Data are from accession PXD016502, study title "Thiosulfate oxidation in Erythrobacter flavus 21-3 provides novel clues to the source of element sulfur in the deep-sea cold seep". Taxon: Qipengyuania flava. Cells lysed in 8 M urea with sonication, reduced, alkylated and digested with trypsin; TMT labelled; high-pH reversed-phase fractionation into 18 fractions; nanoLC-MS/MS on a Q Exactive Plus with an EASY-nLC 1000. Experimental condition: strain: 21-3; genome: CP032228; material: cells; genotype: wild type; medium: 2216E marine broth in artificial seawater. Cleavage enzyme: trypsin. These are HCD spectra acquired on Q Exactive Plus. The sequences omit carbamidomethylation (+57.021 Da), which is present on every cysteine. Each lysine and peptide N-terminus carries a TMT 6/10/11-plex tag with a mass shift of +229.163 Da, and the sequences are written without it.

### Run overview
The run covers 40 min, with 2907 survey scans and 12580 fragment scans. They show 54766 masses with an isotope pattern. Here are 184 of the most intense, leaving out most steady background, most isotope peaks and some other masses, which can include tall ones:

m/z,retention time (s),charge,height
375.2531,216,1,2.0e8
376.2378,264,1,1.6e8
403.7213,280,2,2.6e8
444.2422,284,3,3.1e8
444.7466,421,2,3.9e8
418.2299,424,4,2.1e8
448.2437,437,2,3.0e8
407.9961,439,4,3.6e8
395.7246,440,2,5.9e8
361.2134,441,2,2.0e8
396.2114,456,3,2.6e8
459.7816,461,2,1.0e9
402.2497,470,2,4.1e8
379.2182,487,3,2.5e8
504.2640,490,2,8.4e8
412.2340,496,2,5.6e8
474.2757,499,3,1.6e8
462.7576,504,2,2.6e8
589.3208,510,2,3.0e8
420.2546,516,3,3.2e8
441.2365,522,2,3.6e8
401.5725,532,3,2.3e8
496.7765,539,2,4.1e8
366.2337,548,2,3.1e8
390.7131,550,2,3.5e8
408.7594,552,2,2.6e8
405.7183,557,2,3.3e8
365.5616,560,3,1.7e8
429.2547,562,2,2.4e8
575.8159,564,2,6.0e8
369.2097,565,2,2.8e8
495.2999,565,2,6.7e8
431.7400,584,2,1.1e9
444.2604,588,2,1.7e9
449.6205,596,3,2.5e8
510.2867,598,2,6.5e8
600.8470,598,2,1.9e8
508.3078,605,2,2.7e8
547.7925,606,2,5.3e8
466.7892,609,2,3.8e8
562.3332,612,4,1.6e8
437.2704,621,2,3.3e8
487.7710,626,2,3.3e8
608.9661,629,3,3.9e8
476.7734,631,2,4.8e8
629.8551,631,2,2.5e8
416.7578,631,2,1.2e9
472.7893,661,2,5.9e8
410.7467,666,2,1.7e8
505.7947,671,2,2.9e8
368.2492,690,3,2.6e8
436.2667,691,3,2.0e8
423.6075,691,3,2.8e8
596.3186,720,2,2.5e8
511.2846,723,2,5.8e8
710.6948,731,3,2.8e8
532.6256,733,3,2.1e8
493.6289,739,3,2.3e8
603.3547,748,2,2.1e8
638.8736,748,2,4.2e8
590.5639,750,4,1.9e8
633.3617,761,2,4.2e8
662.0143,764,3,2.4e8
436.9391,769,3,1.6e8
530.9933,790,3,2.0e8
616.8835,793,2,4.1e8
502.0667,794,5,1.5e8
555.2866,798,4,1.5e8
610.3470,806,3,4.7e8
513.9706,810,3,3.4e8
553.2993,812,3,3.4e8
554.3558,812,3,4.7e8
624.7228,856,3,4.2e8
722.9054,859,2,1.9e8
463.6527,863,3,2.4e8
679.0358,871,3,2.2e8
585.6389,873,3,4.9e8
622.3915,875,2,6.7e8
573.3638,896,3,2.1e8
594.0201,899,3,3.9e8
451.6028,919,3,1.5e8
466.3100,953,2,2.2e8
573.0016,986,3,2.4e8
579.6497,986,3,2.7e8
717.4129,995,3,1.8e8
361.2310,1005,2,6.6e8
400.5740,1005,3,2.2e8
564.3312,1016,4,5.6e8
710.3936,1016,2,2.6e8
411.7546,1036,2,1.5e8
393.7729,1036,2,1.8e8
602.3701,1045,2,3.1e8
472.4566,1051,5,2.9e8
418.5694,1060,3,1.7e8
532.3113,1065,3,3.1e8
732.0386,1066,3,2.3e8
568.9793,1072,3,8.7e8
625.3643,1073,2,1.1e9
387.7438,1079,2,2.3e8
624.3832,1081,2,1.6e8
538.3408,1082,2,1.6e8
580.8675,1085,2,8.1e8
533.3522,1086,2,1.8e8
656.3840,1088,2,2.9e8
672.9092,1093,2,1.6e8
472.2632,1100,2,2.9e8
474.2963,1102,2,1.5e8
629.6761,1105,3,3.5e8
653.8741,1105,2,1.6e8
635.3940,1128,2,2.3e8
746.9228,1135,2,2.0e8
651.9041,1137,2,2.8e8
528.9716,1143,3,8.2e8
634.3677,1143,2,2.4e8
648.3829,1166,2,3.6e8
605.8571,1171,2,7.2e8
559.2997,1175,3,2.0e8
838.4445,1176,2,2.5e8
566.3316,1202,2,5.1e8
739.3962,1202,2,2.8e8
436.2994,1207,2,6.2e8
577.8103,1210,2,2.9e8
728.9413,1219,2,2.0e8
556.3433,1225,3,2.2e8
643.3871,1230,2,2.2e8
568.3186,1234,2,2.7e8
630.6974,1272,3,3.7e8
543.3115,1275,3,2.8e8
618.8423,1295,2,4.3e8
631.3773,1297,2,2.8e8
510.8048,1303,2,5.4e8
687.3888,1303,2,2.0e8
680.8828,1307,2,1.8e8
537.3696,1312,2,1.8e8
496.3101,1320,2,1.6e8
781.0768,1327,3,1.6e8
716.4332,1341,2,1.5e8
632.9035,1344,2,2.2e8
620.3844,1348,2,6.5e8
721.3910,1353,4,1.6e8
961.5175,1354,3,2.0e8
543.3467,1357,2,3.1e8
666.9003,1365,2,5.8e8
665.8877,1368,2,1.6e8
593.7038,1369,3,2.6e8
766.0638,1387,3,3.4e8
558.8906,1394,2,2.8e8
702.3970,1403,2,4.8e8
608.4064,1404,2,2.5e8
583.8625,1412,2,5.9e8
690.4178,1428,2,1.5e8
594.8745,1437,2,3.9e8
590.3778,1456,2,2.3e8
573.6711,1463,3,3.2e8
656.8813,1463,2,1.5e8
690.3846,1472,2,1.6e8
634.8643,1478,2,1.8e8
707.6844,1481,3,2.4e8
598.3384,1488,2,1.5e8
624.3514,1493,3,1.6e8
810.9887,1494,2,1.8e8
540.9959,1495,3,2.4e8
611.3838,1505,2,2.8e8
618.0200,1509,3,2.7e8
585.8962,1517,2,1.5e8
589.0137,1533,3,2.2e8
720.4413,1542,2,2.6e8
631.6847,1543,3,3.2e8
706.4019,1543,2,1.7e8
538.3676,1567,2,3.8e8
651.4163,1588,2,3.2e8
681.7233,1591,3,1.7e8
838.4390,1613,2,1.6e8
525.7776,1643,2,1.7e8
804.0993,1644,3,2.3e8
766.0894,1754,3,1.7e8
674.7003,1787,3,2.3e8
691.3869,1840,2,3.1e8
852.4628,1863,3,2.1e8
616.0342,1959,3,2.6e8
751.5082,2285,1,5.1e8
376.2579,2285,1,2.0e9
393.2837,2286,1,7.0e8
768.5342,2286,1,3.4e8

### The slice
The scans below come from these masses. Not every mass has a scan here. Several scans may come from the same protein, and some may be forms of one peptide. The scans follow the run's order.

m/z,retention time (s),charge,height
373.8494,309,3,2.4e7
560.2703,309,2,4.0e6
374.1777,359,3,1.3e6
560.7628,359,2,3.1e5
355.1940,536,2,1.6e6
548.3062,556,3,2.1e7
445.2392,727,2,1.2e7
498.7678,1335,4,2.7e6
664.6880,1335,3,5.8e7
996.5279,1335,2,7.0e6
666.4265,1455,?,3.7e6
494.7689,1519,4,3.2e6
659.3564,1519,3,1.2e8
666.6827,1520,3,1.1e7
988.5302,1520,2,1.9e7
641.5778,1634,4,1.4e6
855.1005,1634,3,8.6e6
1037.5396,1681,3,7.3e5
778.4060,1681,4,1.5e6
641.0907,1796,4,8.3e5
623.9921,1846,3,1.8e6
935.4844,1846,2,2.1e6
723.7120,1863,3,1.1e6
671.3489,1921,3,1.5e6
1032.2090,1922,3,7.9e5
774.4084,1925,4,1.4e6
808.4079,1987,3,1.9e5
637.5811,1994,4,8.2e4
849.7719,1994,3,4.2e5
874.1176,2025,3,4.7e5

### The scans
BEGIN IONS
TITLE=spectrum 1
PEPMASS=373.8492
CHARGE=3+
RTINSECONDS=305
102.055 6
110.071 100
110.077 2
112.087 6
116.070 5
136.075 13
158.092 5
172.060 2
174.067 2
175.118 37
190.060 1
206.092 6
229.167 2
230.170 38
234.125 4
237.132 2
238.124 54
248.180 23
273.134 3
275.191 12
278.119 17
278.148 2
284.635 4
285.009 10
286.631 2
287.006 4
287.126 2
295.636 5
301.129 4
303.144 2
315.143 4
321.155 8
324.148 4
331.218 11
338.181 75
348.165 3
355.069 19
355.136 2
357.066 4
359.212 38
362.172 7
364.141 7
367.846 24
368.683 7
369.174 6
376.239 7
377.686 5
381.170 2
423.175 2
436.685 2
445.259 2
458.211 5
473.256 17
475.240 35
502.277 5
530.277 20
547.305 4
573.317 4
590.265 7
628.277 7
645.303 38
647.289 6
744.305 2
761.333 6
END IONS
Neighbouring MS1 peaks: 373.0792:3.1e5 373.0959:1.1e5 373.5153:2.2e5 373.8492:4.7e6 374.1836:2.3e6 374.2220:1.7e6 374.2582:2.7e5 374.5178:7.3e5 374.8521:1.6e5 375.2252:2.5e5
Annotated peaks: E immonium 102.055 | H immonium 110.071 | R-NH3 immonium 112.087 | Y immonium 136.075 | y1-NH3 158.092 | y1 175.118 | cleaved tag 230.170 | y3²⁺ 238.124 | HY-CO internal 273.134 | y4-H2O²⁺ 286.631 | y4-NH3²⁺ 287.126 | y4²⁺ 295.636 | HY internal 301.129 | y5-H2O²⁺ 315.143 | y2-NH3 321.155 | y5²⁺ 324.148 | a1 331.218 | y2 338.181 | b1 359.212 | p-H2O³⁺ 367.846 | y6²⁺ 381.170 | a2 445.259 | y3-NH3 458.211 | b2 473.256 | y3 475.240 | a3 502.277 | b3 530.277 | y4 590.265 | b4-NH3 628.277 | b4 645.303 | y5 647.289 | y6-NH3 744.305 | y6 761.333
Sequence: ENGDHYR
Conf.: high, 99%
Other contenders: -

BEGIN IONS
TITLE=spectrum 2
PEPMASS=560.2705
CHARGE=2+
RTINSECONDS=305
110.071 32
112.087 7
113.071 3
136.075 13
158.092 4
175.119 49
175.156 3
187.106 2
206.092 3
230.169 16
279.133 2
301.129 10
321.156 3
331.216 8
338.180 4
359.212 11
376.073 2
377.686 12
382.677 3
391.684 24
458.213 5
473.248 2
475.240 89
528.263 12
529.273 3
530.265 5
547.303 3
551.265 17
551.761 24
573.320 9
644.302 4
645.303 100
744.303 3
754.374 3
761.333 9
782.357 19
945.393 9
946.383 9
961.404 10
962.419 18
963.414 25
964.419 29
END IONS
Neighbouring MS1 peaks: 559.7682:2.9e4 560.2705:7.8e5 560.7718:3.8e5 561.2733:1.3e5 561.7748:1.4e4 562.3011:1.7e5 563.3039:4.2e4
Same neutral mass as scan 1, in a different charge state and at about the same time. Shared peaks include scan 1's b1, b2, b4, y1, y2, y3 and y6.
Annotated peaks: H immonium 110.071 | R-NH3 immonium 112.087 | Y immonium 136.075 | y1-NH3 158.092 | y1 175.119 | cleaved tag 230.169 | HY internal 301.129 | y2-NH3 321.156 | a1 331.216 | y2 338.180 | b1 359.212 | b5-H2O²⁺ 382.677 | b5²⁺ 391.684 | y3-NH3 458.213 | b2 473.248 | y3 475.240 | p-H2O²⁺ 551.265 | p-NH3²⁺ 551.761 | b4 645.303 | y6-NH3 744.303 | y6 761.333 | b5 782.357
Sequence: ENGDHYR
Conf.: high, 99%
Other contenders: -

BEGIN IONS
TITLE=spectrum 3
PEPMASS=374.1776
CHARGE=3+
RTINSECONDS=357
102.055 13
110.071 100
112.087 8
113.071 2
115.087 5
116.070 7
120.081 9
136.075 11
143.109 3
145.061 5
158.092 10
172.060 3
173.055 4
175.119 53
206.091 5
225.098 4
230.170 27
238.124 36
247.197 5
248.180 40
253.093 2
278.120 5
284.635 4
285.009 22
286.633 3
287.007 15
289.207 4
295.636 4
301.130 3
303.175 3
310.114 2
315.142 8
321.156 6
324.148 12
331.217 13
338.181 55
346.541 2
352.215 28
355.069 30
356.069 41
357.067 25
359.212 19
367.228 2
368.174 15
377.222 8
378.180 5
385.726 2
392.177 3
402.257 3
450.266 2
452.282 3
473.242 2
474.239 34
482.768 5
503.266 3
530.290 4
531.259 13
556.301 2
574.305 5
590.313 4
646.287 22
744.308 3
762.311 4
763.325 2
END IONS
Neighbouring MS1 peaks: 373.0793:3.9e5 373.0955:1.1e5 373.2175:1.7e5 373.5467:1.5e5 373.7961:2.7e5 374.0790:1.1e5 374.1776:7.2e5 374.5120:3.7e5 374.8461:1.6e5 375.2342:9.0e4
Against scan 2, the neutral mass is about 0.98 Da heavier. Shared peaks include scan 2's b1, y1 and y2. Shifted by that mass, divided by the ion's charge: that scan's b2 to 474.239, b4 to 646.287, b5²⁺ to 392.177, y6 to 762.311.
Annotated peaks: E immonium 102.055 | H immonium 110.071 | R-NH3 immonium 112.087 | Y immonium 136.075 | N(deam)G-CO internal 145.061 | y1-NH3 158.092 | N(deam)G internal 173.055 | y1 175.119 | DH-CO internal 225.098 | cleaved tag 230.170 | y3²⁺ 238.124 | DH internal 253.093 | y4-H2O²⁺ 286.633 | y4²⁺ 295.636 | HY internal 301.130 | GDH internal 310.114 | y5-H2O²⁺ 315.142 | y2-NH3 321.156 | y5²⁺ 324.148 | a1 331.217 | y2 338.181 | b1 359.212 | p-H2O³⁺ 368.174 | b5²⁺ 392.177 | b2 474.239 | a3 503.266 | b3 531.259 | b4 646.287 | y6-H2O 744.308 | y6 762.311
Sequence: EN(deam)GDHYR
Conf.: high, 99%
Other contenders: -

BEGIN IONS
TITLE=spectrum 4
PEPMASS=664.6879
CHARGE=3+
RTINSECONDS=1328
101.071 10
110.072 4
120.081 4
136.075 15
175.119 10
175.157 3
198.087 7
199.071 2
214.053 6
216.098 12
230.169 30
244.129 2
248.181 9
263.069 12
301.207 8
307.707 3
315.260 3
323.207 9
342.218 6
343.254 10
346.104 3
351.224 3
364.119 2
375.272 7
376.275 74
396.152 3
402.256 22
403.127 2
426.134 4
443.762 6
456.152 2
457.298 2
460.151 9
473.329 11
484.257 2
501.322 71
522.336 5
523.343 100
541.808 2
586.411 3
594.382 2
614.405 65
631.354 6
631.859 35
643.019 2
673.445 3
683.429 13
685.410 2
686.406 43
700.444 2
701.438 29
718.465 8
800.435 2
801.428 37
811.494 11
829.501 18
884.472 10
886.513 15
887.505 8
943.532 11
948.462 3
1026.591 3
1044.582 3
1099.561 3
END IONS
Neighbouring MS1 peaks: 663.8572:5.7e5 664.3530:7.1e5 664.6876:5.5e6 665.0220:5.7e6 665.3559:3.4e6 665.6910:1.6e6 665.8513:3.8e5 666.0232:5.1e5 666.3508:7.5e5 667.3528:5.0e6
Annotated peaks: Q immonium 101.071 | F immonium 120.081 | Y immonium 136.075 | SQ-H2O internal 198.087 | SQ internal 216.098 | cleaved tag 230.169 | M(ox)D internal 263.069 | b1 301.207 | TM(ox)D-H2O internal 346.104 | TM(ox)D internal 364.119 | y1 376.275 | b2 402.256 | M(ox)DY internal 426.134 | a3 473.329 | b3 501.322 | y2 523.343 | a4 586.411 | b4 614.405 | a5 673.445 | b5-H2O 683.429 | y3 686.406 | b5 701.438 | y4 801.428 | b6-H2O 811.494 | b6 829.501 | y5-CH4SO 884.472 | b7 886.513 | b8 943.532 | y5 948.462 | b9-H2O 1026.591 | b9 1044.582 | y8-CH4SO 1099.561
Sequence: ATVLSQGGTM(ox)DYFK
Conf.: high, 99%
Other contenders: -

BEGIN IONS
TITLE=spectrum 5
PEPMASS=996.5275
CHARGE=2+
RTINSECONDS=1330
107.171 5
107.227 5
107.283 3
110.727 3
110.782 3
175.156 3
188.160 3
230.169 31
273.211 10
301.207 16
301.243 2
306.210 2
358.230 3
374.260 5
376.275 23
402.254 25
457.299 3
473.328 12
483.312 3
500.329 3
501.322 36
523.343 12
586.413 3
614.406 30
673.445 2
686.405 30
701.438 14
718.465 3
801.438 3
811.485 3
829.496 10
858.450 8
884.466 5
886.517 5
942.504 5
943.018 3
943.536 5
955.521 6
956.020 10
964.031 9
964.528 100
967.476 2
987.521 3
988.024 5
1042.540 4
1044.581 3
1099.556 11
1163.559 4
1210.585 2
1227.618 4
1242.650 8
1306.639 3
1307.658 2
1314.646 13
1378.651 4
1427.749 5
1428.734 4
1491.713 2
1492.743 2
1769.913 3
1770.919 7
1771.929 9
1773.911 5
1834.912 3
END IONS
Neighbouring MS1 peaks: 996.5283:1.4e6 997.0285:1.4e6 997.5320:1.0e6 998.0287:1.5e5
Same neutral mass as scan 4, in a different charge state and at about the same time. Recurring here: scan 4's b6, b7, b8, b9, y1, y2, y3 and y4.
Annotated peaks: cleaved tag 230.169 | a1 273.211 | b1 301.207 | a2 374.260 | y1 376.275 | b2 402.254 | a3 473.328 | b3-H2O 483.312 | b3 501.322 | y2 523.343 | a4 586.413 | b4 614.406 | a5 673.445 | y3 686.405 | b5 701.438 | y4 801.438 | b6-H2O 811.485 | b6 829.496 | y5-CH4SO 884.466 | b7 886.517 | b8 943.536 | p-CH4SO²⁺ 964.528 | p-H2O²⁺ 987.521 | p-H2O²⁺+i 988.024 | y7-CH4SO 1042.540 | b9 1044.581 | y8-CH4SO 1099.556 | y8 1163.559 | y9-CH4SO 1227.618 | b11-CH4SO 1242.650 | b11 1306.639 | y10-CH4SO 1314.646 | y10 1378.651
Sequence: ATVLSQGGTM(ox)DYFK
Conf.: high, 99%
Other contenders: -

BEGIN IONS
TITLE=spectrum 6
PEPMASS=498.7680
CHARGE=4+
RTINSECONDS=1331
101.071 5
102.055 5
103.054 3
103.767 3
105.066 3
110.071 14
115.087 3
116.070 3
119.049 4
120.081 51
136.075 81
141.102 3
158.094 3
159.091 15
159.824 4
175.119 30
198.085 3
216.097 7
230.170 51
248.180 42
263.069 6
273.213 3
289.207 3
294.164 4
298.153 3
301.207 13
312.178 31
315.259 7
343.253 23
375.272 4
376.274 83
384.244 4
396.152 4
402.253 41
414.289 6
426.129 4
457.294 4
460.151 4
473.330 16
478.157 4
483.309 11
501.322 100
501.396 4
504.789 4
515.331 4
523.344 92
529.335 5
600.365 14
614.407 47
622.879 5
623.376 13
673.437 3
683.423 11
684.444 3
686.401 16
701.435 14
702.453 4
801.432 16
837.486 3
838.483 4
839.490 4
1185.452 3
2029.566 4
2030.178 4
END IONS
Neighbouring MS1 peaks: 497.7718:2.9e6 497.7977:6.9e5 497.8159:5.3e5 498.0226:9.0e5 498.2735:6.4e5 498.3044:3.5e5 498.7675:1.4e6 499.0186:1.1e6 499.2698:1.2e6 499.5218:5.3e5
The same neutral mass as scan 4, in a different charge state and at about the same time. The peaks in common include that scan's b2, b3, b4, b5, y1, y2, y3 and y4.
Annotated peaks: Q immonium 101.071 | F immonium 120.081 | Y immonium 136.075 | SQ-H2O internal 198.085 | SQ internal 216.097 | cleaved tag 230.170 | M(ox)D internal 263.069 | a1 273.213 | b1 301.207 | y1 376.274 | b2-H2O 384.244 | b2 402.253 | M(ox)DY internal 426.129 | a3 473.330 | b3-H2O 483.309 | b3 501.322 | y2 523.344 | b4 614.407 | a5 673.437 | b5-H2O 683.423 | y3 686.401 | b5 701.435 | y4 801.432
Sequence: ATVLSQGGTM(ox)DYFK
Conf.: high, 99%
Other contenders: -

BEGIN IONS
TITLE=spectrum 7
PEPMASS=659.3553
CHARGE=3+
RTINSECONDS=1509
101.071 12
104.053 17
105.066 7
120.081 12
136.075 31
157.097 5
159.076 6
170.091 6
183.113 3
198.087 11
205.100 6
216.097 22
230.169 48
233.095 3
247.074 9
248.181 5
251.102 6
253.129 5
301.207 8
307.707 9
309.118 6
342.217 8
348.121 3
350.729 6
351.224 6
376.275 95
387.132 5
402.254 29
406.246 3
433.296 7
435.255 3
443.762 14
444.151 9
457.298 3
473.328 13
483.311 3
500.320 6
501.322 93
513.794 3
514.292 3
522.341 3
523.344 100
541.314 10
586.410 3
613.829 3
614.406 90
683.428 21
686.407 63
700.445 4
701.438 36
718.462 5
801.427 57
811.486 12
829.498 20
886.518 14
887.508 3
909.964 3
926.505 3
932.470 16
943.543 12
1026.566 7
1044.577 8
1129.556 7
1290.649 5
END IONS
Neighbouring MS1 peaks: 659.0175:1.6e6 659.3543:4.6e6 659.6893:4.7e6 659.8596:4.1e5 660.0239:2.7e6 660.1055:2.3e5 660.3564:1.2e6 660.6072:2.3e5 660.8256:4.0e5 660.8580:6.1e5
Against scan 5, this peptide measures about 16.00 Da lighter. The peaks in common include that scan's b5, b6, b7, b8, y1, y2, y3 and y4. Moved by the same mass: scan 5's b11 to 1290.649.
Annotated peaks: Q immonium 101.071 | M immonium 104.053 | F immonium 120.081 | Y immonium 136.075 | GT internal 159.076 | SQ-H2O internal 198.087 | TM-CO internal 205.100 | SQ internal 216.097 | cleaved tag 230.169 | TM internal 233.095 | MD internal 247.074 | b1 301.207 | TMD internal 348.121 | y1 376.275 | b2 402.254 | a3 473.328 | b3-H2O 483.311 | b3 501.322 | y2 523.344 | a4 586.410 | b4 614.406 | b5-H2O 683.428 | y3 686.407 | b5 701.438 | y4 801.427 | b6-H2O 811.486 | b6 829.498 | b7 886.518 | b8-NH3 926.505 | y5 932.470 | b8 943.543 | y8-H2O 1129.556 | b11 1290.649
Sequence: ATVLSQGGTMDYFK
Conf.: high, 99%
Other contenders: -

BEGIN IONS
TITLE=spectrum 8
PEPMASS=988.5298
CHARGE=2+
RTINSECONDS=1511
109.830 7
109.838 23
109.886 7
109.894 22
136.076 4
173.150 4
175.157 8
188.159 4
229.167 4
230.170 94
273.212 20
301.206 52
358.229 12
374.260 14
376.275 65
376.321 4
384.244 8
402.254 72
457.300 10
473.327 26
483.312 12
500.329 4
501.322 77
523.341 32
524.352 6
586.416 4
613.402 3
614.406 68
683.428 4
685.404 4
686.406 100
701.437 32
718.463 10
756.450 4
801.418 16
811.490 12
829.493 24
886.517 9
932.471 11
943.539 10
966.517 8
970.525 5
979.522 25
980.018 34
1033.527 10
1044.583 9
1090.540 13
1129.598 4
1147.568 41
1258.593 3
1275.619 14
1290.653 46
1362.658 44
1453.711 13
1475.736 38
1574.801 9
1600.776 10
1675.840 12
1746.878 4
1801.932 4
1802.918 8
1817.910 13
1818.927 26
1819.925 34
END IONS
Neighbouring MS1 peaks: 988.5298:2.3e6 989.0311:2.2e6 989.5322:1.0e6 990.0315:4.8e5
Same neutral mass as scan 7, in a different charge state and at about the same time. Recurring here: that scan's b6, b7, b8, b11, y1, y2, y3 and y5.
Annotated peaks: Y immonium 136.076 | cleaved tag 230.170 | a1 273.212 | b1 301.206 | a2 374.260 | y1 376.275 | b2-H2O 384.244 | b2 402.254 | a3 473.327 | b3-H2O 483.312 | b3 501.322 | y2 523.341 | b4 614.406 | b5-H2O 683.428 | y3 686.406 | b5 701.437 | b6-H2O 811.490 | b6 829.493 | b7 886.517 | y5 932.471 | b8 943.539 | p-H2O²⁺ 979.522 | p-NH3²⁺ 980.018 | y6 1033.527 | b9 1044.583 | y7 1090.540 | y8 1147.568 | y9-NH3 1258.593 | y9 1275.619 | b11 1290.653 | y10 1362.658 | b12 1453.711 | y11 1475.736 | y12 1574.801 | b13 1600.776 | y13 1675.840
Sequence: ATVLSQGGTMDYFK
Conf.: high, 99%
Other contenders: -

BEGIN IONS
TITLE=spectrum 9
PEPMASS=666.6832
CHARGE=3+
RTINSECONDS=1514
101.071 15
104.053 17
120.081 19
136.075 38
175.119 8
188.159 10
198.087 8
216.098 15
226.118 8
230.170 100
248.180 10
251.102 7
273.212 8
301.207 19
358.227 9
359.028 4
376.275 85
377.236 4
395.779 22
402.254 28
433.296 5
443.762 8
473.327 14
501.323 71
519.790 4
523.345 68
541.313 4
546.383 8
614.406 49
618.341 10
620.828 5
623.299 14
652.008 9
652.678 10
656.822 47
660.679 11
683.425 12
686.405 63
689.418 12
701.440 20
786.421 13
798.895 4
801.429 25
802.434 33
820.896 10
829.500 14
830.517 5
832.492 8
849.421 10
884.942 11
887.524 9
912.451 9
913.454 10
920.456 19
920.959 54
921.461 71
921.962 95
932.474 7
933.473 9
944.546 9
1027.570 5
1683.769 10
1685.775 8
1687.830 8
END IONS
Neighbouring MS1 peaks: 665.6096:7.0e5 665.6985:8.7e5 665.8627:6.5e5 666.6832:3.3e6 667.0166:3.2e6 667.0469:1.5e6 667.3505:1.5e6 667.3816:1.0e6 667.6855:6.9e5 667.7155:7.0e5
Annotated peaks: none made
Sequence: unknown

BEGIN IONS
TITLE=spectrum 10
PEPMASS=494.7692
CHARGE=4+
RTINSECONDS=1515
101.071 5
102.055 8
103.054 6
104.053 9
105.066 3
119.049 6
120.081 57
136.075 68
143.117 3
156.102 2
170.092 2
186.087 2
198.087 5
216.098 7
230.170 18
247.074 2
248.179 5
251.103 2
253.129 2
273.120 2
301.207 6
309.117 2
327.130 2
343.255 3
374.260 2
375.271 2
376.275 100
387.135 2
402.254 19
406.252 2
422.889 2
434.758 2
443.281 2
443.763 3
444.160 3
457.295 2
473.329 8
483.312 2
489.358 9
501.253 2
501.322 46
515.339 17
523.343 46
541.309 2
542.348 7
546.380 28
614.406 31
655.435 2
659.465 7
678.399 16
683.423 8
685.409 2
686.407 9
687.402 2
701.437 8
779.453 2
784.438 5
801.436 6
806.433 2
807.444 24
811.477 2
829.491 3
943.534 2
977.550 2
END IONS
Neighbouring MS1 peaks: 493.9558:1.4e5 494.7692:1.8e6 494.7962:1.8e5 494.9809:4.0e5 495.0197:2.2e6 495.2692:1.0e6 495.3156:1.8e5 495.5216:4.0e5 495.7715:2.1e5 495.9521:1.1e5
The same neutral mass as scan 8, in a different charge state and at about the same time. The peaks in common include scan 8's b3, b4, b5, b6, b8, y1, y2 and y3.
Annotated peaks: Q immonium 101.071 | M immonium 104.053 | F immonium 120.081 | Y immonium 136.075 | QG internal 186.087 | SQ-H2O internal 198.087 | SQ internal 216.098 | cleaved tag 230.170 | MD internal 247.074 | SQG internal 273.120 | b1 301.207 | a2 374.260 | y1 376.275 | b2 402.254 | a3 473.329 | b3-H2O 483.312 | b3 501.322 | y2 523.343 | b4 614.406 | b5-H2O 683.423 | y3 686.407 | b5 701.437 | y4 801.436 | b6 829.491 | b8 943.534
Sequence: ATVLSQGGTMDYFK
Conf.: high, 99%
Other contenders: -

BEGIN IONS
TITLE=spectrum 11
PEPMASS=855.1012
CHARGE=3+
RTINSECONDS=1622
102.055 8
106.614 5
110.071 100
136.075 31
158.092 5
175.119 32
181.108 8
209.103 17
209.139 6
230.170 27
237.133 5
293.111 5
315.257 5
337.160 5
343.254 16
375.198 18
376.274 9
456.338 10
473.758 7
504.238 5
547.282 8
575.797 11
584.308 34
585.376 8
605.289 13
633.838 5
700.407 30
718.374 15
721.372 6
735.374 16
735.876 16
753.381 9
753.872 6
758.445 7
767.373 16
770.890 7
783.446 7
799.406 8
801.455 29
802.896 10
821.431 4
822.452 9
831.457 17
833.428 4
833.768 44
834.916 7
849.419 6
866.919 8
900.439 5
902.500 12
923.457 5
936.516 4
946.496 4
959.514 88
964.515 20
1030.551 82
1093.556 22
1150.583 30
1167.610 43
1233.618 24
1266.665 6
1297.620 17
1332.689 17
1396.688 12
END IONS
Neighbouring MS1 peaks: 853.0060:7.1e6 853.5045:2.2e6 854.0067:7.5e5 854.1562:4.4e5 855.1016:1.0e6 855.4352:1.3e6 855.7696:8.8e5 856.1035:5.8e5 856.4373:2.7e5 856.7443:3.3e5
Annotated peaks: E immonium 102.055 | H immonium 110.071 | Y immonium 136.075 | y1-NH3 158.092 | y1 175.119 | HA-CO internal 181.108 | HA internal 209.103 | VH-CO internal 209.139 | cleaved tag 230.170 | VH internal 237.133 | YE internal 293.111 | a1 315.257 | HAGA internal 337.160 | b1 343.254 | y3 375.198 | b2 456.338 | y4 504.238 | y11-NH3²⁺ 575.797 | y11²⁺ 584.308 | b3 585.376 | y5 605.289 | y12²⁺ 633.838 | b4 700.407 | y6 718.374 | y14²⁺ 735.876 | b11²⁺ 767.373 | b5-H2O 783.446 | b5 801.455 | b12²⁺ 802.896 | y7 831.457 | p-CH4SO³⁺ 833.768 | p-NH3³⁺ 849.419 | b14²⁺ 866.919 | y8 902.500 | b15²⁺ 923.457 | b6-H2O 946.496 | y9 959.514 | b6 964.515 | y10 1030.551 | b7 1093.556 | b8 1150.583 | y11 1167.610 | b9-CH4SO 1233.618 | y12 1266.665 | b9 1297.620 | b10-CH4SO 1332.689 | b10 1396.688
Sequence: LLEDTYEGM(ox)VHAGALLTEAER
Conf.: high, 99%
Other contenders: -

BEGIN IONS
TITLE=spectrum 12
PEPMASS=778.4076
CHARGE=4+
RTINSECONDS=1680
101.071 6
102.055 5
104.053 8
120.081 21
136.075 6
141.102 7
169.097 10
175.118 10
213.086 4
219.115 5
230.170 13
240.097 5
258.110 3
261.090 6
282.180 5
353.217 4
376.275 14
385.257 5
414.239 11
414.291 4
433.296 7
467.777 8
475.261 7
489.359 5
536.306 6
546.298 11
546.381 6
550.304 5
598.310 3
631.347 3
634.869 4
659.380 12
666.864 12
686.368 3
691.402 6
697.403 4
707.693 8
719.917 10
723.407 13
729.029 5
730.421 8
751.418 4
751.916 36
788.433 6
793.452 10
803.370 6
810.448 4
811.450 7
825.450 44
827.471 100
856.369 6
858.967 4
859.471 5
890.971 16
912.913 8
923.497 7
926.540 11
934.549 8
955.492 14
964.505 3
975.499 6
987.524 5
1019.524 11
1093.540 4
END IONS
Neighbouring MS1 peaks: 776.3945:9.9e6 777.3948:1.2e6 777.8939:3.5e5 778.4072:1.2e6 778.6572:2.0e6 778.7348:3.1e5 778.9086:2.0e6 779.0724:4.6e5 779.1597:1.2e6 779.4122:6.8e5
Annotated peaks: Q immonium 101.071 | E immonium 102.055 | M immonium 104.053 | F immonium 120.081 | PA-CO internal 141.102 | PA internal 169.097 | y1 175.118 | cleaved tag 230.170 | EQ-H2O internal 240.097 | EQ internal 258.110 | ME internal 261.090 | PAL internal 282.180 | PALA internal 353.217 | y8²⁺ 414.239 | b4²⁺ 467.777 | y4 475.261 | y5 546.298 | b7²⁺ 631.347 | y6 659.380 | b8²⁺ 666.864 | b9²⁺ 723.407 | y7 730.421 | b10²⁺ 751.916 | y8-NH3 810.448 | b11²⁺ 825.450 | y8 827.471 | b12²⁺ 890.971 | y9 926.540 | b4 934.549 | b13²⁺ 955.492 | b14²⁺ 1019.524
Sequence: M(ox)AEKPETALGFMEQM(ox)VPALAATQR
Conf.: high, 99%
Other contenders: -

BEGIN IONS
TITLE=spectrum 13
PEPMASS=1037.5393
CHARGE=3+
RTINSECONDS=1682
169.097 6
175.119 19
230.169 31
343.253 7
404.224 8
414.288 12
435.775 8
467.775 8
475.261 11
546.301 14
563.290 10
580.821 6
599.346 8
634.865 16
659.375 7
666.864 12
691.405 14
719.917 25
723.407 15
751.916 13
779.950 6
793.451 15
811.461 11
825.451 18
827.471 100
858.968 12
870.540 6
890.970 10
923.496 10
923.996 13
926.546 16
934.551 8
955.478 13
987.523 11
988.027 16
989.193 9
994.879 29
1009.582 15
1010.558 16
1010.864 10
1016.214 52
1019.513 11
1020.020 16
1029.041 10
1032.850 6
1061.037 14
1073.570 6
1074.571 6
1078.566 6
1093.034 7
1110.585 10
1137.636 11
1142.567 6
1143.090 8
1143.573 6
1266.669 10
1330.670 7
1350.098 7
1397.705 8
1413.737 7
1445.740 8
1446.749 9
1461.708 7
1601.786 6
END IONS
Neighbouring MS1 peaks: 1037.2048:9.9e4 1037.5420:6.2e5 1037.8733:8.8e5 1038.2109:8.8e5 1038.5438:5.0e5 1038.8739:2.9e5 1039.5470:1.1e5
The same neutral mass as scan 12, in a different charge state and at about the same time. The peaks in common include that scan's b13²⁺, b14²⁺, y1, y4, y5, y6, y8 and y9.
Annotated peaks: y1 175.119 | cleaved tag 230.169 | y3 404.224 | b4²⁺ 467.775 | y4 475.261 | y5 546.301 | b6²⁺ 580.821 | y6 659.375 | b8²⁺ 666.864 | b9²⁺ 723.407 | b10²⁺ 751.916 | b11²⁺ 825.451 | y8 827.471 | b4-CH4SO 870.540 | b12²⁺ 890.970 | y9 926.546 | b4 934.551 | b13²⁺ 955.478 | y10-CH4SO 1009.582 | b14²⁺ 1019.513 | b14²⁺+i 1020.020 | y10 1073.570 | y10+i 1074.571 | b15²⁺ 1093.034 | y11-CH4SO 1137.636 | b16²⁺ 1142.567 | y12-CH4SO 1266.669 | y12 1330.670 | y13 1461.708
Sequence: M(ox)AEKPETALGFMEQM(ox)VPALAATQR
Conf.: high, 99%
Other contenders: -

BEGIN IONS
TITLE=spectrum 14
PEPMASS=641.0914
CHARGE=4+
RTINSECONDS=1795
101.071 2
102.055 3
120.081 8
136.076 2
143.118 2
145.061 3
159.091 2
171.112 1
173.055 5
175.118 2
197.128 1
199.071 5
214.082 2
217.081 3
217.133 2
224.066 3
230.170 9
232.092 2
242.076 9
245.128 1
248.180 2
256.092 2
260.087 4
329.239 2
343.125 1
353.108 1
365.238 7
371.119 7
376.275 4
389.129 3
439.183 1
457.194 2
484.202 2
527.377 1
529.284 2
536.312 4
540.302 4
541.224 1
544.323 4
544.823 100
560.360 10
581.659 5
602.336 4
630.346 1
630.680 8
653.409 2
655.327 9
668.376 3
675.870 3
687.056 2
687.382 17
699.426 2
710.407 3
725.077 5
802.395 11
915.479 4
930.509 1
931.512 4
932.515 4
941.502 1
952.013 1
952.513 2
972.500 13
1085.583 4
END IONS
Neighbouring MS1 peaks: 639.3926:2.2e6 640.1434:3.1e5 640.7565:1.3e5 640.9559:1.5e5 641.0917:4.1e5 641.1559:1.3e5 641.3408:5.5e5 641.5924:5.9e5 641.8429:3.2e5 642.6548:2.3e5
Annotated peaks: Q immonium 101.071 | E immonium 102.055 | F immonium 120.081 | Y immonium 136.076 | LG-CO internal 143.118 | GS internal 145.061 | LG internal 171.112 | SE-H2O internal 199.071 | SE internal 217.081 | PF-CO internal 217.133 | cleaved tag 230.170 | PF internal 245.128 | y1 376.275 | PFQR internal 529.284 | y7-NH3²⁺ 536.312 | y7²⁺ 544.823 | y3 560.360 | y8²⁺ 602.336 | y9²⁺ 675.870
Sequence: DGSELGLFYFDPFQRPSK
Conf.: fairly high, 90%
Other contenders: -

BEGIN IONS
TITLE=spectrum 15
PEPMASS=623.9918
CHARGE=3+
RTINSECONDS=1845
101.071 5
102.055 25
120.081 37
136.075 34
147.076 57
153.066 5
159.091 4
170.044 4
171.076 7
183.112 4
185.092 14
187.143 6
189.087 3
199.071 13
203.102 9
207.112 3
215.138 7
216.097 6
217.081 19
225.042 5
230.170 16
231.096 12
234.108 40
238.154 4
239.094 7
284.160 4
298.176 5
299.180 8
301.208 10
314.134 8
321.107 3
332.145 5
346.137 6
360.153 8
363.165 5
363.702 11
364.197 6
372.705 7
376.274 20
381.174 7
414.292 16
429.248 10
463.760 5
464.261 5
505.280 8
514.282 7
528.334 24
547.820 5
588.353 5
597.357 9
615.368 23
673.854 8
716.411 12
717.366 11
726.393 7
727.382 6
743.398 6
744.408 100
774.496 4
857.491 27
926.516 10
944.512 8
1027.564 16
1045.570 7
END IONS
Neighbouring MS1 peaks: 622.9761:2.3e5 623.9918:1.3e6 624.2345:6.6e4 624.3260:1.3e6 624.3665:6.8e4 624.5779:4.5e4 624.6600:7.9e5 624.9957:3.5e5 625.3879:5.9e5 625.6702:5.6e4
Annotated peaks: Q immonium 101.071 | E immonium 102.055 | F immonium 120.081 | y1 147.076 | ST-H2O internal 171.076 | TT-H2O internal 185.092 | TL-CO internal 187.143 | ST internal 189.087 | TT internal 203.102 | TL internal 215.138 | y2-H2O 216.097 | y2-NH3 217.081 | cleaved tag 230.170 | TE internal 231.096 | y2 234.108 | b1 301.208 | TTE-H2O internal 314.134 | TTE internal 332.145 | y3-H2O 363.165 | y3 381.174 | b2 414.292 | b3 528.334 | b4-H2O 597.357 | b4 615.368 | a5 716.411 | b5-H2O 726.393 | b5-NH3 727.382 | b5 744.408 | b6 857.491 | b7-H2O 926.516 | b7 944.512 | b8-H2O 1027.564 | b8 1045.570
Sequence: AINSELSTLTTEFSQ
Conf.: high, 99%
Other contenders: -

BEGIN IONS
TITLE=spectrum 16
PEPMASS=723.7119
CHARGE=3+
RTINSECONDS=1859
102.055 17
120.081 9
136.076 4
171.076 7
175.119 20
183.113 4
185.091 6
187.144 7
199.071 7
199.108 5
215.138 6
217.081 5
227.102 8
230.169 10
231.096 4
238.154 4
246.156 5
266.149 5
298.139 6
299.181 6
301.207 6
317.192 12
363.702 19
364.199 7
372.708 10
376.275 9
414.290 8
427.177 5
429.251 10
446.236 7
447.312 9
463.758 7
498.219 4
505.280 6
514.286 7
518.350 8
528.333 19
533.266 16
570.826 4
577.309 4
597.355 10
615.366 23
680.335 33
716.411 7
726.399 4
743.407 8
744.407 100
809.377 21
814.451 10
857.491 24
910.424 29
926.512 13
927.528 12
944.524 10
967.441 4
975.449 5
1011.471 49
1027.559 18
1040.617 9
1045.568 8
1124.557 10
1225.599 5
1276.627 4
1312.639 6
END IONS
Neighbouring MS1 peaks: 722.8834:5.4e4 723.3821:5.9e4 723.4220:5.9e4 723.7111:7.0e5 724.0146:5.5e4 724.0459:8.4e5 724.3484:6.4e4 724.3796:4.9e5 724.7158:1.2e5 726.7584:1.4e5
Relative to scan 15, this peptide measures about 299.16 Da heavier. The peaks in common include that scan's b1, b2, b3, b4, b5, b6, b7 and b8. Shifted by that mass: that scan's y1 to 446.236 (y4 here), y2 to 533.266 (y5 here), y3 to 680.335 (y6 here).
Annotated peaks: E immonium 102.055 | F immonium 120.081 | y1 175.119 | TL-CO internal 187.144 | SE-H2O internal 199.071 | TL internal 215.138 | SE internal 217.081 | cleaved tag 230.169 | TE internal 231.096 | y2 246.156 | y3-H2O 299.181 | b1 301.207 | y3 317.192 | b2 414.290 | y4 446.236 | b3 528.333 | y5 533.266 | b4-H2O 597.355 | b4 615.366 | y6 680.335 | a5 716.411 | b5-H2O 726.399 | b5 744.407 | y7 809.377 | b6 857.491 | y8 910.424 | b7-H2O 926.512 | b7 944.524 | y9 1011.471 | b8-H2O 1027.559 | b8 1045.568 | y10 1124.557 | y11 1225.599 | y12 1312.639
Sequence: AINSELSTLTTEFSQ(deam)AAR
Conf.: high, 99%
Other contenders: -

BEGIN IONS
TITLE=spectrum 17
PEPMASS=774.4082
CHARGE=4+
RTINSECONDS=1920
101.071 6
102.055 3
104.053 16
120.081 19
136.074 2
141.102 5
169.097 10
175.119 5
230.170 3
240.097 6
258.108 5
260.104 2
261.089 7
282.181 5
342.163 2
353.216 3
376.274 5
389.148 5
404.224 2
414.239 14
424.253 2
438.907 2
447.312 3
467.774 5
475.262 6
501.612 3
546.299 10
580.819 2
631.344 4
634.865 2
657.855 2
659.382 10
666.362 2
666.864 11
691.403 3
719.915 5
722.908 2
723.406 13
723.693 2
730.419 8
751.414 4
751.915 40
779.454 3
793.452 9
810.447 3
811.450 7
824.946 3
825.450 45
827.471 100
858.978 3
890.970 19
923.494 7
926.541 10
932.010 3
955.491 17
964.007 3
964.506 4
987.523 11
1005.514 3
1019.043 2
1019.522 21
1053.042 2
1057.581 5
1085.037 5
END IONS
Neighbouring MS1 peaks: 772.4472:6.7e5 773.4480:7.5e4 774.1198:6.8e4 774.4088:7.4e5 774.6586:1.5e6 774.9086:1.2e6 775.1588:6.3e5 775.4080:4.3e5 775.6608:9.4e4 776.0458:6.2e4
Relative to scan 13, this peptide measures about 15.99 Da lighter. Shared peaks include that scan's b14²⁺, y1, y3, y4, y5, y6, y8 and y9. Shifted by that mass, divided by the ion's charge: that scan's b15²⁺ to 1085.037, y10 to 1057.581.
Annotated peaks: Q immonium 101.071 | E immonium 102.055 | M immonium 104.053 | F immonium 120.081 | PA-CO internal 141.102 | PA internal 169.097 | y1 175.119 | cleaved tag 230.170 | EQ-H2O internal 240.097 | EQ internal 258.108 | QM internal 260.104 | ME internal 261.089 | PAL internal 282.181 | PALA internal 353.216 | MEQ internal 389.148 | y3 404.224 | y8²⁺ 414.239 | PALAA internal 424.253 | b4²⁺ 467.774 | y4 475.262 | y5 546.299 | b6²⁺ 580.819 | b7²⁺ 631.344 | y6 659.382 | b8²⁺ 666.864 | b9²⁺ 723.406 | y7 730.419 | b10²⁺ 751.915 | y8-NH3 810.447 | b11²⁺ 825.450 | y8 827.471 | b12²⁺ 890.970 | y9 926.541 | b13²⁺ 955.491 | b14²⁺ 1019.522 | y10 1057.581 | b15²⁺ 1085.037
Sequence: M(ox)AEKPETALGFMEQMVPALAATQR
Conf.: high, 99%
Other contenders: -

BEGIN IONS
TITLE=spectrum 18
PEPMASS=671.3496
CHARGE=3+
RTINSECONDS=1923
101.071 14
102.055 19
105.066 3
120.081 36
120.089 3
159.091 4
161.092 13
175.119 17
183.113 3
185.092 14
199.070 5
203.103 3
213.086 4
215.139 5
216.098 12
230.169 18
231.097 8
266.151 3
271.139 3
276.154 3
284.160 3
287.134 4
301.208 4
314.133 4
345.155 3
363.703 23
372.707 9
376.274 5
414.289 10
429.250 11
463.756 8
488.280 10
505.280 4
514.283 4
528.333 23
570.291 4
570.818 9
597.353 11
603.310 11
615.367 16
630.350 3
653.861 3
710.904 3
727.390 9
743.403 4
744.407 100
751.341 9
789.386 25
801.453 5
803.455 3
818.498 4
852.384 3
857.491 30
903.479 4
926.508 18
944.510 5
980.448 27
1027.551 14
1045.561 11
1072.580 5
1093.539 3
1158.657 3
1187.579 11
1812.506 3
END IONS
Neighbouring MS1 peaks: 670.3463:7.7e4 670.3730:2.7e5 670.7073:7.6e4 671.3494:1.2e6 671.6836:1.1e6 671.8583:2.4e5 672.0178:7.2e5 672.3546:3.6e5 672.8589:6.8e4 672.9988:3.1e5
Against scan 15, this peptide measures about 142.07 Da heavier. Shared peaks include scan 15's b1, b2, b3, b4, b5, b6, b7 and b8.
Annotated peaks: Q immonium 101.071 | E immonium 102.055 | F immonium 120.081 | y2 161.092 | TT-H2O internal 185.092 | TT internal 203.103 | TE-H2O internal 213.086 | TL internal 215.139 | SQ internal 216.098 | cleaved tag 230.169 | TE internal 231.097 | y3-H2O 271.139 | SQA internal 287.134 | b1 301.208 | b2 414.289 | b3 528.333 | b4-H2O 597.353 | b4 615.367 | b5-NH3 727.390 | b5 744.407 | b6 857.491 | b7-H2O 926.508 | b7 944.510 | b8-H2O 1027.551 | b8 1045.561 | b9 1158.657
Sequence: AINSELSTLTTEFSQAA
Conf.: high, 99%
Other contenders: -

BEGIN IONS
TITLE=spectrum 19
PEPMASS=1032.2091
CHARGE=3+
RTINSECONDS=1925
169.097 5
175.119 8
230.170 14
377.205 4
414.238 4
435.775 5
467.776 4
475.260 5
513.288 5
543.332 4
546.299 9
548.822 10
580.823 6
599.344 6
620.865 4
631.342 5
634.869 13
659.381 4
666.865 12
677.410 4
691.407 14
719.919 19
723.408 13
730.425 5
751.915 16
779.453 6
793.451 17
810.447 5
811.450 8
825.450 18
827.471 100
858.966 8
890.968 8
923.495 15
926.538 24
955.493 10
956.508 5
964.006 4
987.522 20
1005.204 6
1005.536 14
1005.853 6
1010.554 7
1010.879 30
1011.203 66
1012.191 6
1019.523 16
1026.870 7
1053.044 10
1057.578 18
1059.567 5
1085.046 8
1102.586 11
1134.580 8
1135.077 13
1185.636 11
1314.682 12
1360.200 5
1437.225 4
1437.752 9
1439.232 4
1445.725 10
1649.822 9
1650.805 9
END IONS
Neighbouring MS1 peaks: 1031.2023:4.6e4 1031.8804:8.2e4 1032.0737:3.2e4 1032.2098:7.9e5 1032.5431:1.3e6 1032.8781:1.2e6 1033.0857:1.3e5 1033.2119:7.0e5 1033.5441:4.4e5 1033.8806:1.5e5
Same neutral mass as scan 17, in a different charge state and at about the same time. The peaks in common include scan 17's y4, y5, y6, y7, y8, y8²⁺, y9 and y10.
Annotated peaks: PA internal 169.097 | y1 175.119 | cleaved tag 230.170 | b1 377.205 | y8²⁺ 414.238 | b4²⁺ 467.776 | y4 475.260 | b3-CH4SO 513.288 | y5 546.299 | b6²⁺ 580.823 | b7²⁺ 631.342 | y6 659.381 | b8²⁺ 666.865 | b9²⁺ 723.408 | y7 730.425 | b10²⁺ 751.915 | y8-NH3 810.447 | b11²⁺ 825.450 | y8 827.471 | b12²⁺ 890.968 | y9 926.538 | b13²⁺ 955.493 | p-CH4SO³⁺ 1010.879 | b14²⁺ 1019.523 | y10 1057.578 | b15²⁺ 1085.046 | b16²⁺ 1134.580 | b16²⁺+i 1135.077 | y11 1185.636 | y12 1314.682 | y13 1445.725 | y15 1649.822
Sequence: M(ox)AEKPETALGFMEQMVPALAATQR
Conf.: high, 99%
Other contenders: -

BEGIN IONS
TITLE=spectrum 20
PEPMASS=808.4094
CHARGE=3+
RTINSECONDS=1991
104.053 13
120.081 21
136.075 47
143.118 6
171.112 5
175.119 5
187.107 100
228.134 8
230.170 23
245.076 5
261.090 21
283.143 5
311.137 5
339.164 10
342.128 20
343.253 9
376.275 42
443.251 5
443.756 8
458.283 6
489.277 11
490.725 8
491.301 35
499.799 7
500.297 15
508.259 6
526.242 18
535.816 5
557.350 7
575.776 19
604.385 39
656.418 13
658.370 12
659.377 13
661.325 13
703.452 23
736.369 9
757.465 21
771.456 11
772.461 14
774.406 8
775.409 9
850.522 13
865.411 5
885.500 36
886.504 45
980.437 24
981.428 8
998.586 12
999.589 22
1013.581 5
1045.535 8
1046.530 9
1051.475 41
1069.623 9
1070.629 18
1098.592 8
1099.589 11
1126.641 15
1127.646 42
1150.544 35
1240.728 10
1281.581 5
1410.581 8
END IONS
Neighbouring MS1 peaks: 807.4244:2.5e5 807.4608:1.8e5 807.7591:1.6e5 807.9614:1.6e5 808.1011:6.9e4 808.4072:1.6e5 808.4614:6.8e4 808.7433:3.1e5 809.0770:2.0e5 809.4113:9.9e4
Annotated peaks: M immonium 104.053 | F immonium 120.081 | Y immonium 136.075 | cleaved tag 230.170 | y1 376.275 | y2 491.301 | b2 508.259 | y3 604.385 | y4 703.452 | b4 736.369 | y5 850.522 | b5 865.411 | b6 980.437 | y6 1013.581 | b7 1051.475 | b8 1150.544 | b9 1281.581
Sequence: YDLDEDAVMEYFVLDK
Conf.: high, 99%
Other contenders: -

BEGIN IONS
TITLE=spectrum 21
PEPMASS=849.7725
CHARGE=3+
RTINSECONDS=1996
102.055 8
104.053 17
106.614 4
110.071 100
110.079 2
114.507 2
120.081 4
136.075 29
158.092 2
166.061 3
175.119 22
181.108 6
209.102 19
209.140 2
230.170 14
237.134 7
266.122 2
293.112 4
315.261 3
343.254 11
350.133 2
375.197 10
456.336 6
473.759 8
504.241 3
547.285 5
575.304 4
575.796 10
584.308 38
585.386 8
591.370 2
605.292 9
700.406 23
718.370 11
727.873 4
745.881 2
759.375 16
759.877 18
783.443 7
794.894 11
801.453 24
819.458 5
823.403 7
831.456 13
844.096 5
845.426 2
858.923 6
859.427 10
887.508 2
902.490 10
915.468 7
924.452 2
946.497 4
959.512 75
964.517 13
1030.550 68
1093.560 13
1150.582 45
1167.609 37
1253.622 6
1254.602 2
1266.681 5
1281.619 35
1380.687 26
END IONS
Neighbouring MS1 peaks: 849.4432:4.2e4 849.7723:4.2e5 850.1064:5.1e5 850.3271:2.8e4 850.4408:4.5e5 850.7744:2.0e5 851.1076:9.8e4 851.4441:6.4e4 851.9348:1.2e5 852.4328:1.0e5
Relative to scan 11, this peptide measures about 15.99 Da lighter. Shared peaks include that scan's y6, y7, y8, y9, y10, y11, y11²⁺ and y12. Shifted by that mass, divided by the ion's charge: scan 11's b9 to 1281.619, b10 to 1380.687, b11²⁺ to 759.375, b12²⁺ to 794.894, b14²⁺ to 858.923.
Annotated peaks: E immonium 102.055 | M immonium 104.053 | H immonium 110.071 | Y immonium 136.075 | y1-NH3 158.092 | y1 175.119 | HA-CO internal 181.108 | HA internal 209.102 | VH-CO internal 209.140 | cleaved tag 230.170 | VH internal 237.134 | HAG internal 266.122 | YE internal 293.112 | a1 315.261 | b1 343.254 | YEG internal 350.133 | y3 375.197 | b2 456.336 | y4 504.241 | y11-H2O²⁺ 575.304 | y11-NH3²⁺ 575.796 | y11²⁺ 584.308 | y5 605.292 | b4 700.406 | y6 718.370 | y14²⁺ 727.873 | b11²⁺ 759.375 | b11²⁺+i 759.877 | b5-H2O 783.443 | b12²⁺ 794.894 | b5 801.453 | b13²⁺ 823.403 | y7 831.456 | p-NH3³⁺ 844.096 | b14²⁺ 858.923 | b14²⁺+i 859.427 | y8 902.490 | b15²⁺ 915.468 | y17²⁺ 924.452 | b6-H2O 946.497 | y9 959.512 | b6 964.517 | y10 1030.550 | b7 1093.560 | b8 1150.582 | y11 1167.609 | a9 1253.622 | y12 1266.681 | b9 1281.619 | b10 1380.687
Sequence: LLEDTYEGMVHAGALLTEAER
Conf.: high, 99%
Other contenders: -

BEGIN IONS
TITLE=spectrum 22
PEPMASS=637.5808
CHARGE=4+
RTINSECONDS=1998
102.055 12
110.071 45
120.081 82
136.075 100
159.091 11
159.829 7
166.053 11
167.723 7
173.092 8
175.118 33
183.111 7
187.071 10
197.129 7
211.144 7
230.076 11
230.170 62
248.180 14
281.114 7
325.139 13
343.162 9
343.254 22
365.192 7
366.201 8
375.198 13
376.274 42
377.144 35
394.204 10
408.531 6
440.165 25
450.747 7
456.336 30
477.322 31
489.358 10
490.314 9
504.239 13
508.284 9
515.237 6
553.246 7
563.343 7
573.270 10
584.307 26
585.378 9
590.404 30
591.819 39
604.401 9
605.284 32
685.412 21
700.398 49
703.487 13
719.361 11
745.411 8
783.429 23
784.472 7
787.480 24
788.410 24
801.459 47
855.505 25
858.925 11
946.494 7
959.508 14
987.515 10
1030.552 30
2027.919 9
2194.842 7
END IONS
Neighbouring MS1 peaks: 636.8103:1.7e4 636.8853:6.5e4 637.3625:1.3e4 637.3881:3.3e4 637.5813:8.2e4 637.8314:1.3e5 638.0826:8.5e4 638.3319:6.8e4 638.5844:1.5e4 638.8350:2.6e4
Same neutral mass as scan 21, in a different charge state and at about the same time. Recurring here: that scan's b14²⁺, y1, y3, y4, y5, y9, y10 and y11²⁺.
Annotated peaks: E immonium 102.055 | H immonium 110.071 | Y immonium 136.075 | y1 175.118 | cleaved tag 230.170 | b1 343.254 | VHAG internal 365.192 | y3 375.198 | b2 456.336 | y4 504.239 | y11²⁺ 584.307 | b3 585.378 | y5 605.284 | b4 700.398 | y14-NH3²⁺ 719.361 | b5 801.459 | b14²⁺ 858.925 | y9 959.508 | y10 1030.552
Sequence: LLEDTYEGMVHAGALLTEAER
Conf.: high, 99%
Other contenders: -

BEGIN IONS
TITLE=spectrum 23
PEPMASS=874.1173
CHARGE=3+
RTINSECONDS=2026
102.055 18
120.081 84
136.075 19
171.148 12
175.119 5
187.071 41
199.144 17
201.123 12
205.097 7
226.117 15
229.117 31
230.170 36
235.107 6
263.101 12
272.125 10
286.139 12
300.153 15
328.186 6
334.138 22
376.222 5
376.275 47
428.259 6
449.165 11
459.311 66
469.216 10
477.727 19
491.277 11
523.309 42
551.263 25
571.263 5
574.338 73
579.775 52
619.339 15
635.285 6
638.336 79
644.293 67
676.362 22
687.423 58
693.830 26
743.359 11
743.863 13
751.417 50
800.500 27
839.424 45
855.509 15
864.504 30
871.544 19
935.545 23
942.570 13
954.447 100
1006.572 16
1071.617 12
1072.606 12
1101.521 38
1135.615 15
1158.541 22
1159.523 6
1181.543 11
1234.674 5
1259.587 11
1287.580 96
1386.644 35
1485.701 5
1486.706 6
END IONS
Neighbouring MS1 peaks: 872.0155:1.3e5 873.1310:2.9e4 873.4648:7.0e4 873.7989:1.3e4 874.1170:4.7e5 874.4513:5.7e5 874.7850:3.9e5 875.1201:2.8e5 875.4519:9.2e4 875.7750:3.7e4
Annotated peaks: E immonium 102.055 | F immonium 120.081 | Y immonium 136.075 | VV-CO internal 171.148 | GE internal 187.071 | VV internal 199.144 | EV-CO internal 201.123 | FG internal 205.097 | EV internal 229.117 | cleaved tag 230.170 | DF-CO internal 235.107 | DF internal 263.101 | EAA internal 272.125 | GEV internal 286.139 | VEA internal 300.153 | EVV internal 328.186 | FGE internal 334.138 | y4²⁺ 376.222 | y1 376.275 | DFGE internal 449.165 | y2-CH4SO 459.311 | b2 491.277 | y2 523.309 | y3-CH4SO 574.338 | b3 619.339 | y3 638.336 | b4 676.362 | y4-CH4SO 687.423 | y4 751.417 | y5-CH4SO 800.500 | b5 839.424 | y5 864.504 | y6-CH4SO 871.544 | y6 935.545 | b6 954.447 | y7 1006.572 | y8-CH4SO 1071.617 | b7 1101.521 | y8 1135.615 | b8 1158.541 | y9 1234.674 | a9 1259.587 | b9 1287.580 | b10 1386.644 | b11 1485.701 | b11+i 1486.706
Sequence: FNQGYDFGEVVEAALLDM(ox)K
Conf.: high, 99%
Other contenders: -

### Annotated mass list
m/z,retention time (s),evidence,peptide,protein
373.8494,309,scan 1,ENGDHYR,dcp
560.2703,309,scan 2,ENGDHYR,dcp
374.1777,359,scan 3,EN(deam)GDHYR,dcp
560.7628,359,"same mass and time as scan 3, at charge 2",EN(deam)GDHYR,dcp
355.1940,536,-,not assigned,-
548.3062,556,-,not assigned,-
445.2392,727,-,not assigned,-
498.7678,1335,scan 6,ATVLSQGGTM(ox)DYFK,dcp
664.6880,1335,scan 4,ATVLSQGGTM(ox)DYFK,dcp
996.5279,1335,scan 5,ATVLSQGGTM(ox)DYFK,dcp
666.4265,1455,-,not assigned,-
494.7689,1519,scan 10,ATVLSQGGTMDYFK,dcp
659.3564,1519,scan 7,ATVLSQGGTMDYFK,dcp
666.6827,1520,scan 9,not assigned,-
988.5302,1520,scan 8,ATVLSQGGTMDYFK,dcp
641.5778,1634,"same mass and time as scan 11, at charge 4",LLEDTYEGM(ox)VHAGALLTEAER,dcp
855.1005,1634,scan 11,LLEDTYEGM(ox)VHAGALLTEAER,dcp
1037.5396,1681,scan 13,M(ox)AEKPETALGFMEQM(ox)VPALAATQR,dcp
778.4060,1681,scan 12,M(ox)AEKPETALGFMEQM(ox)VPALAATQR,dcp
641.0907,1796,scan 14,DGSELGLFYFDPFQRPSK,dcp
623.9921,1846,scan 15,AINSELSTLTTEFSQ,dcp
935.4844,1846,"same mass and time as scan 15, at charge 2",AINSELSTLTTEFSQ,dcp
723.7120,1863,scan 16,AINSELSTLTTEFSQ(deam)AAR,dcp
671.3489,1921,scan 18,AINSELSTLTTEFSQAA,dcp
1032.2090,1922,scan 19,M(ox)AEKPETALGFMEQMVPALAATQR,dcp
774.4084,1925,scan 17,M(ox)AEKPETALGFMEQMVPALAATQR,dcp
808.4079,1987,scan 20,YDLDEDAVMEYFVLDK,dcp
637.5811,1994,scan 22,LLEDTYEGMVHAGALLTEAER,dcp
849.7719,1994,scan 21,LLEDTYEGMVHAGALLTEAER,dcp
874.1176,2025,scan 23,FNQGYDFGEVVEAALLDM(ox)K,dcp

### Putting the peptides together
- Scans 1, 2, 3, 4, 5, 6, 7, 8, 10, 11, 12, 13, 14, 15, 16, 17, 18, 19, 20, 21, 22 and 23: 10 peptides of Dipeptidyl carboxypeptidase II (dcp, A0A3T1CK45, Qipengyuania flava). These scans cover residues 174-194, 199-216, 329-352, 388-403, 443-460, 581-599 and 684-704 of its 747 residues.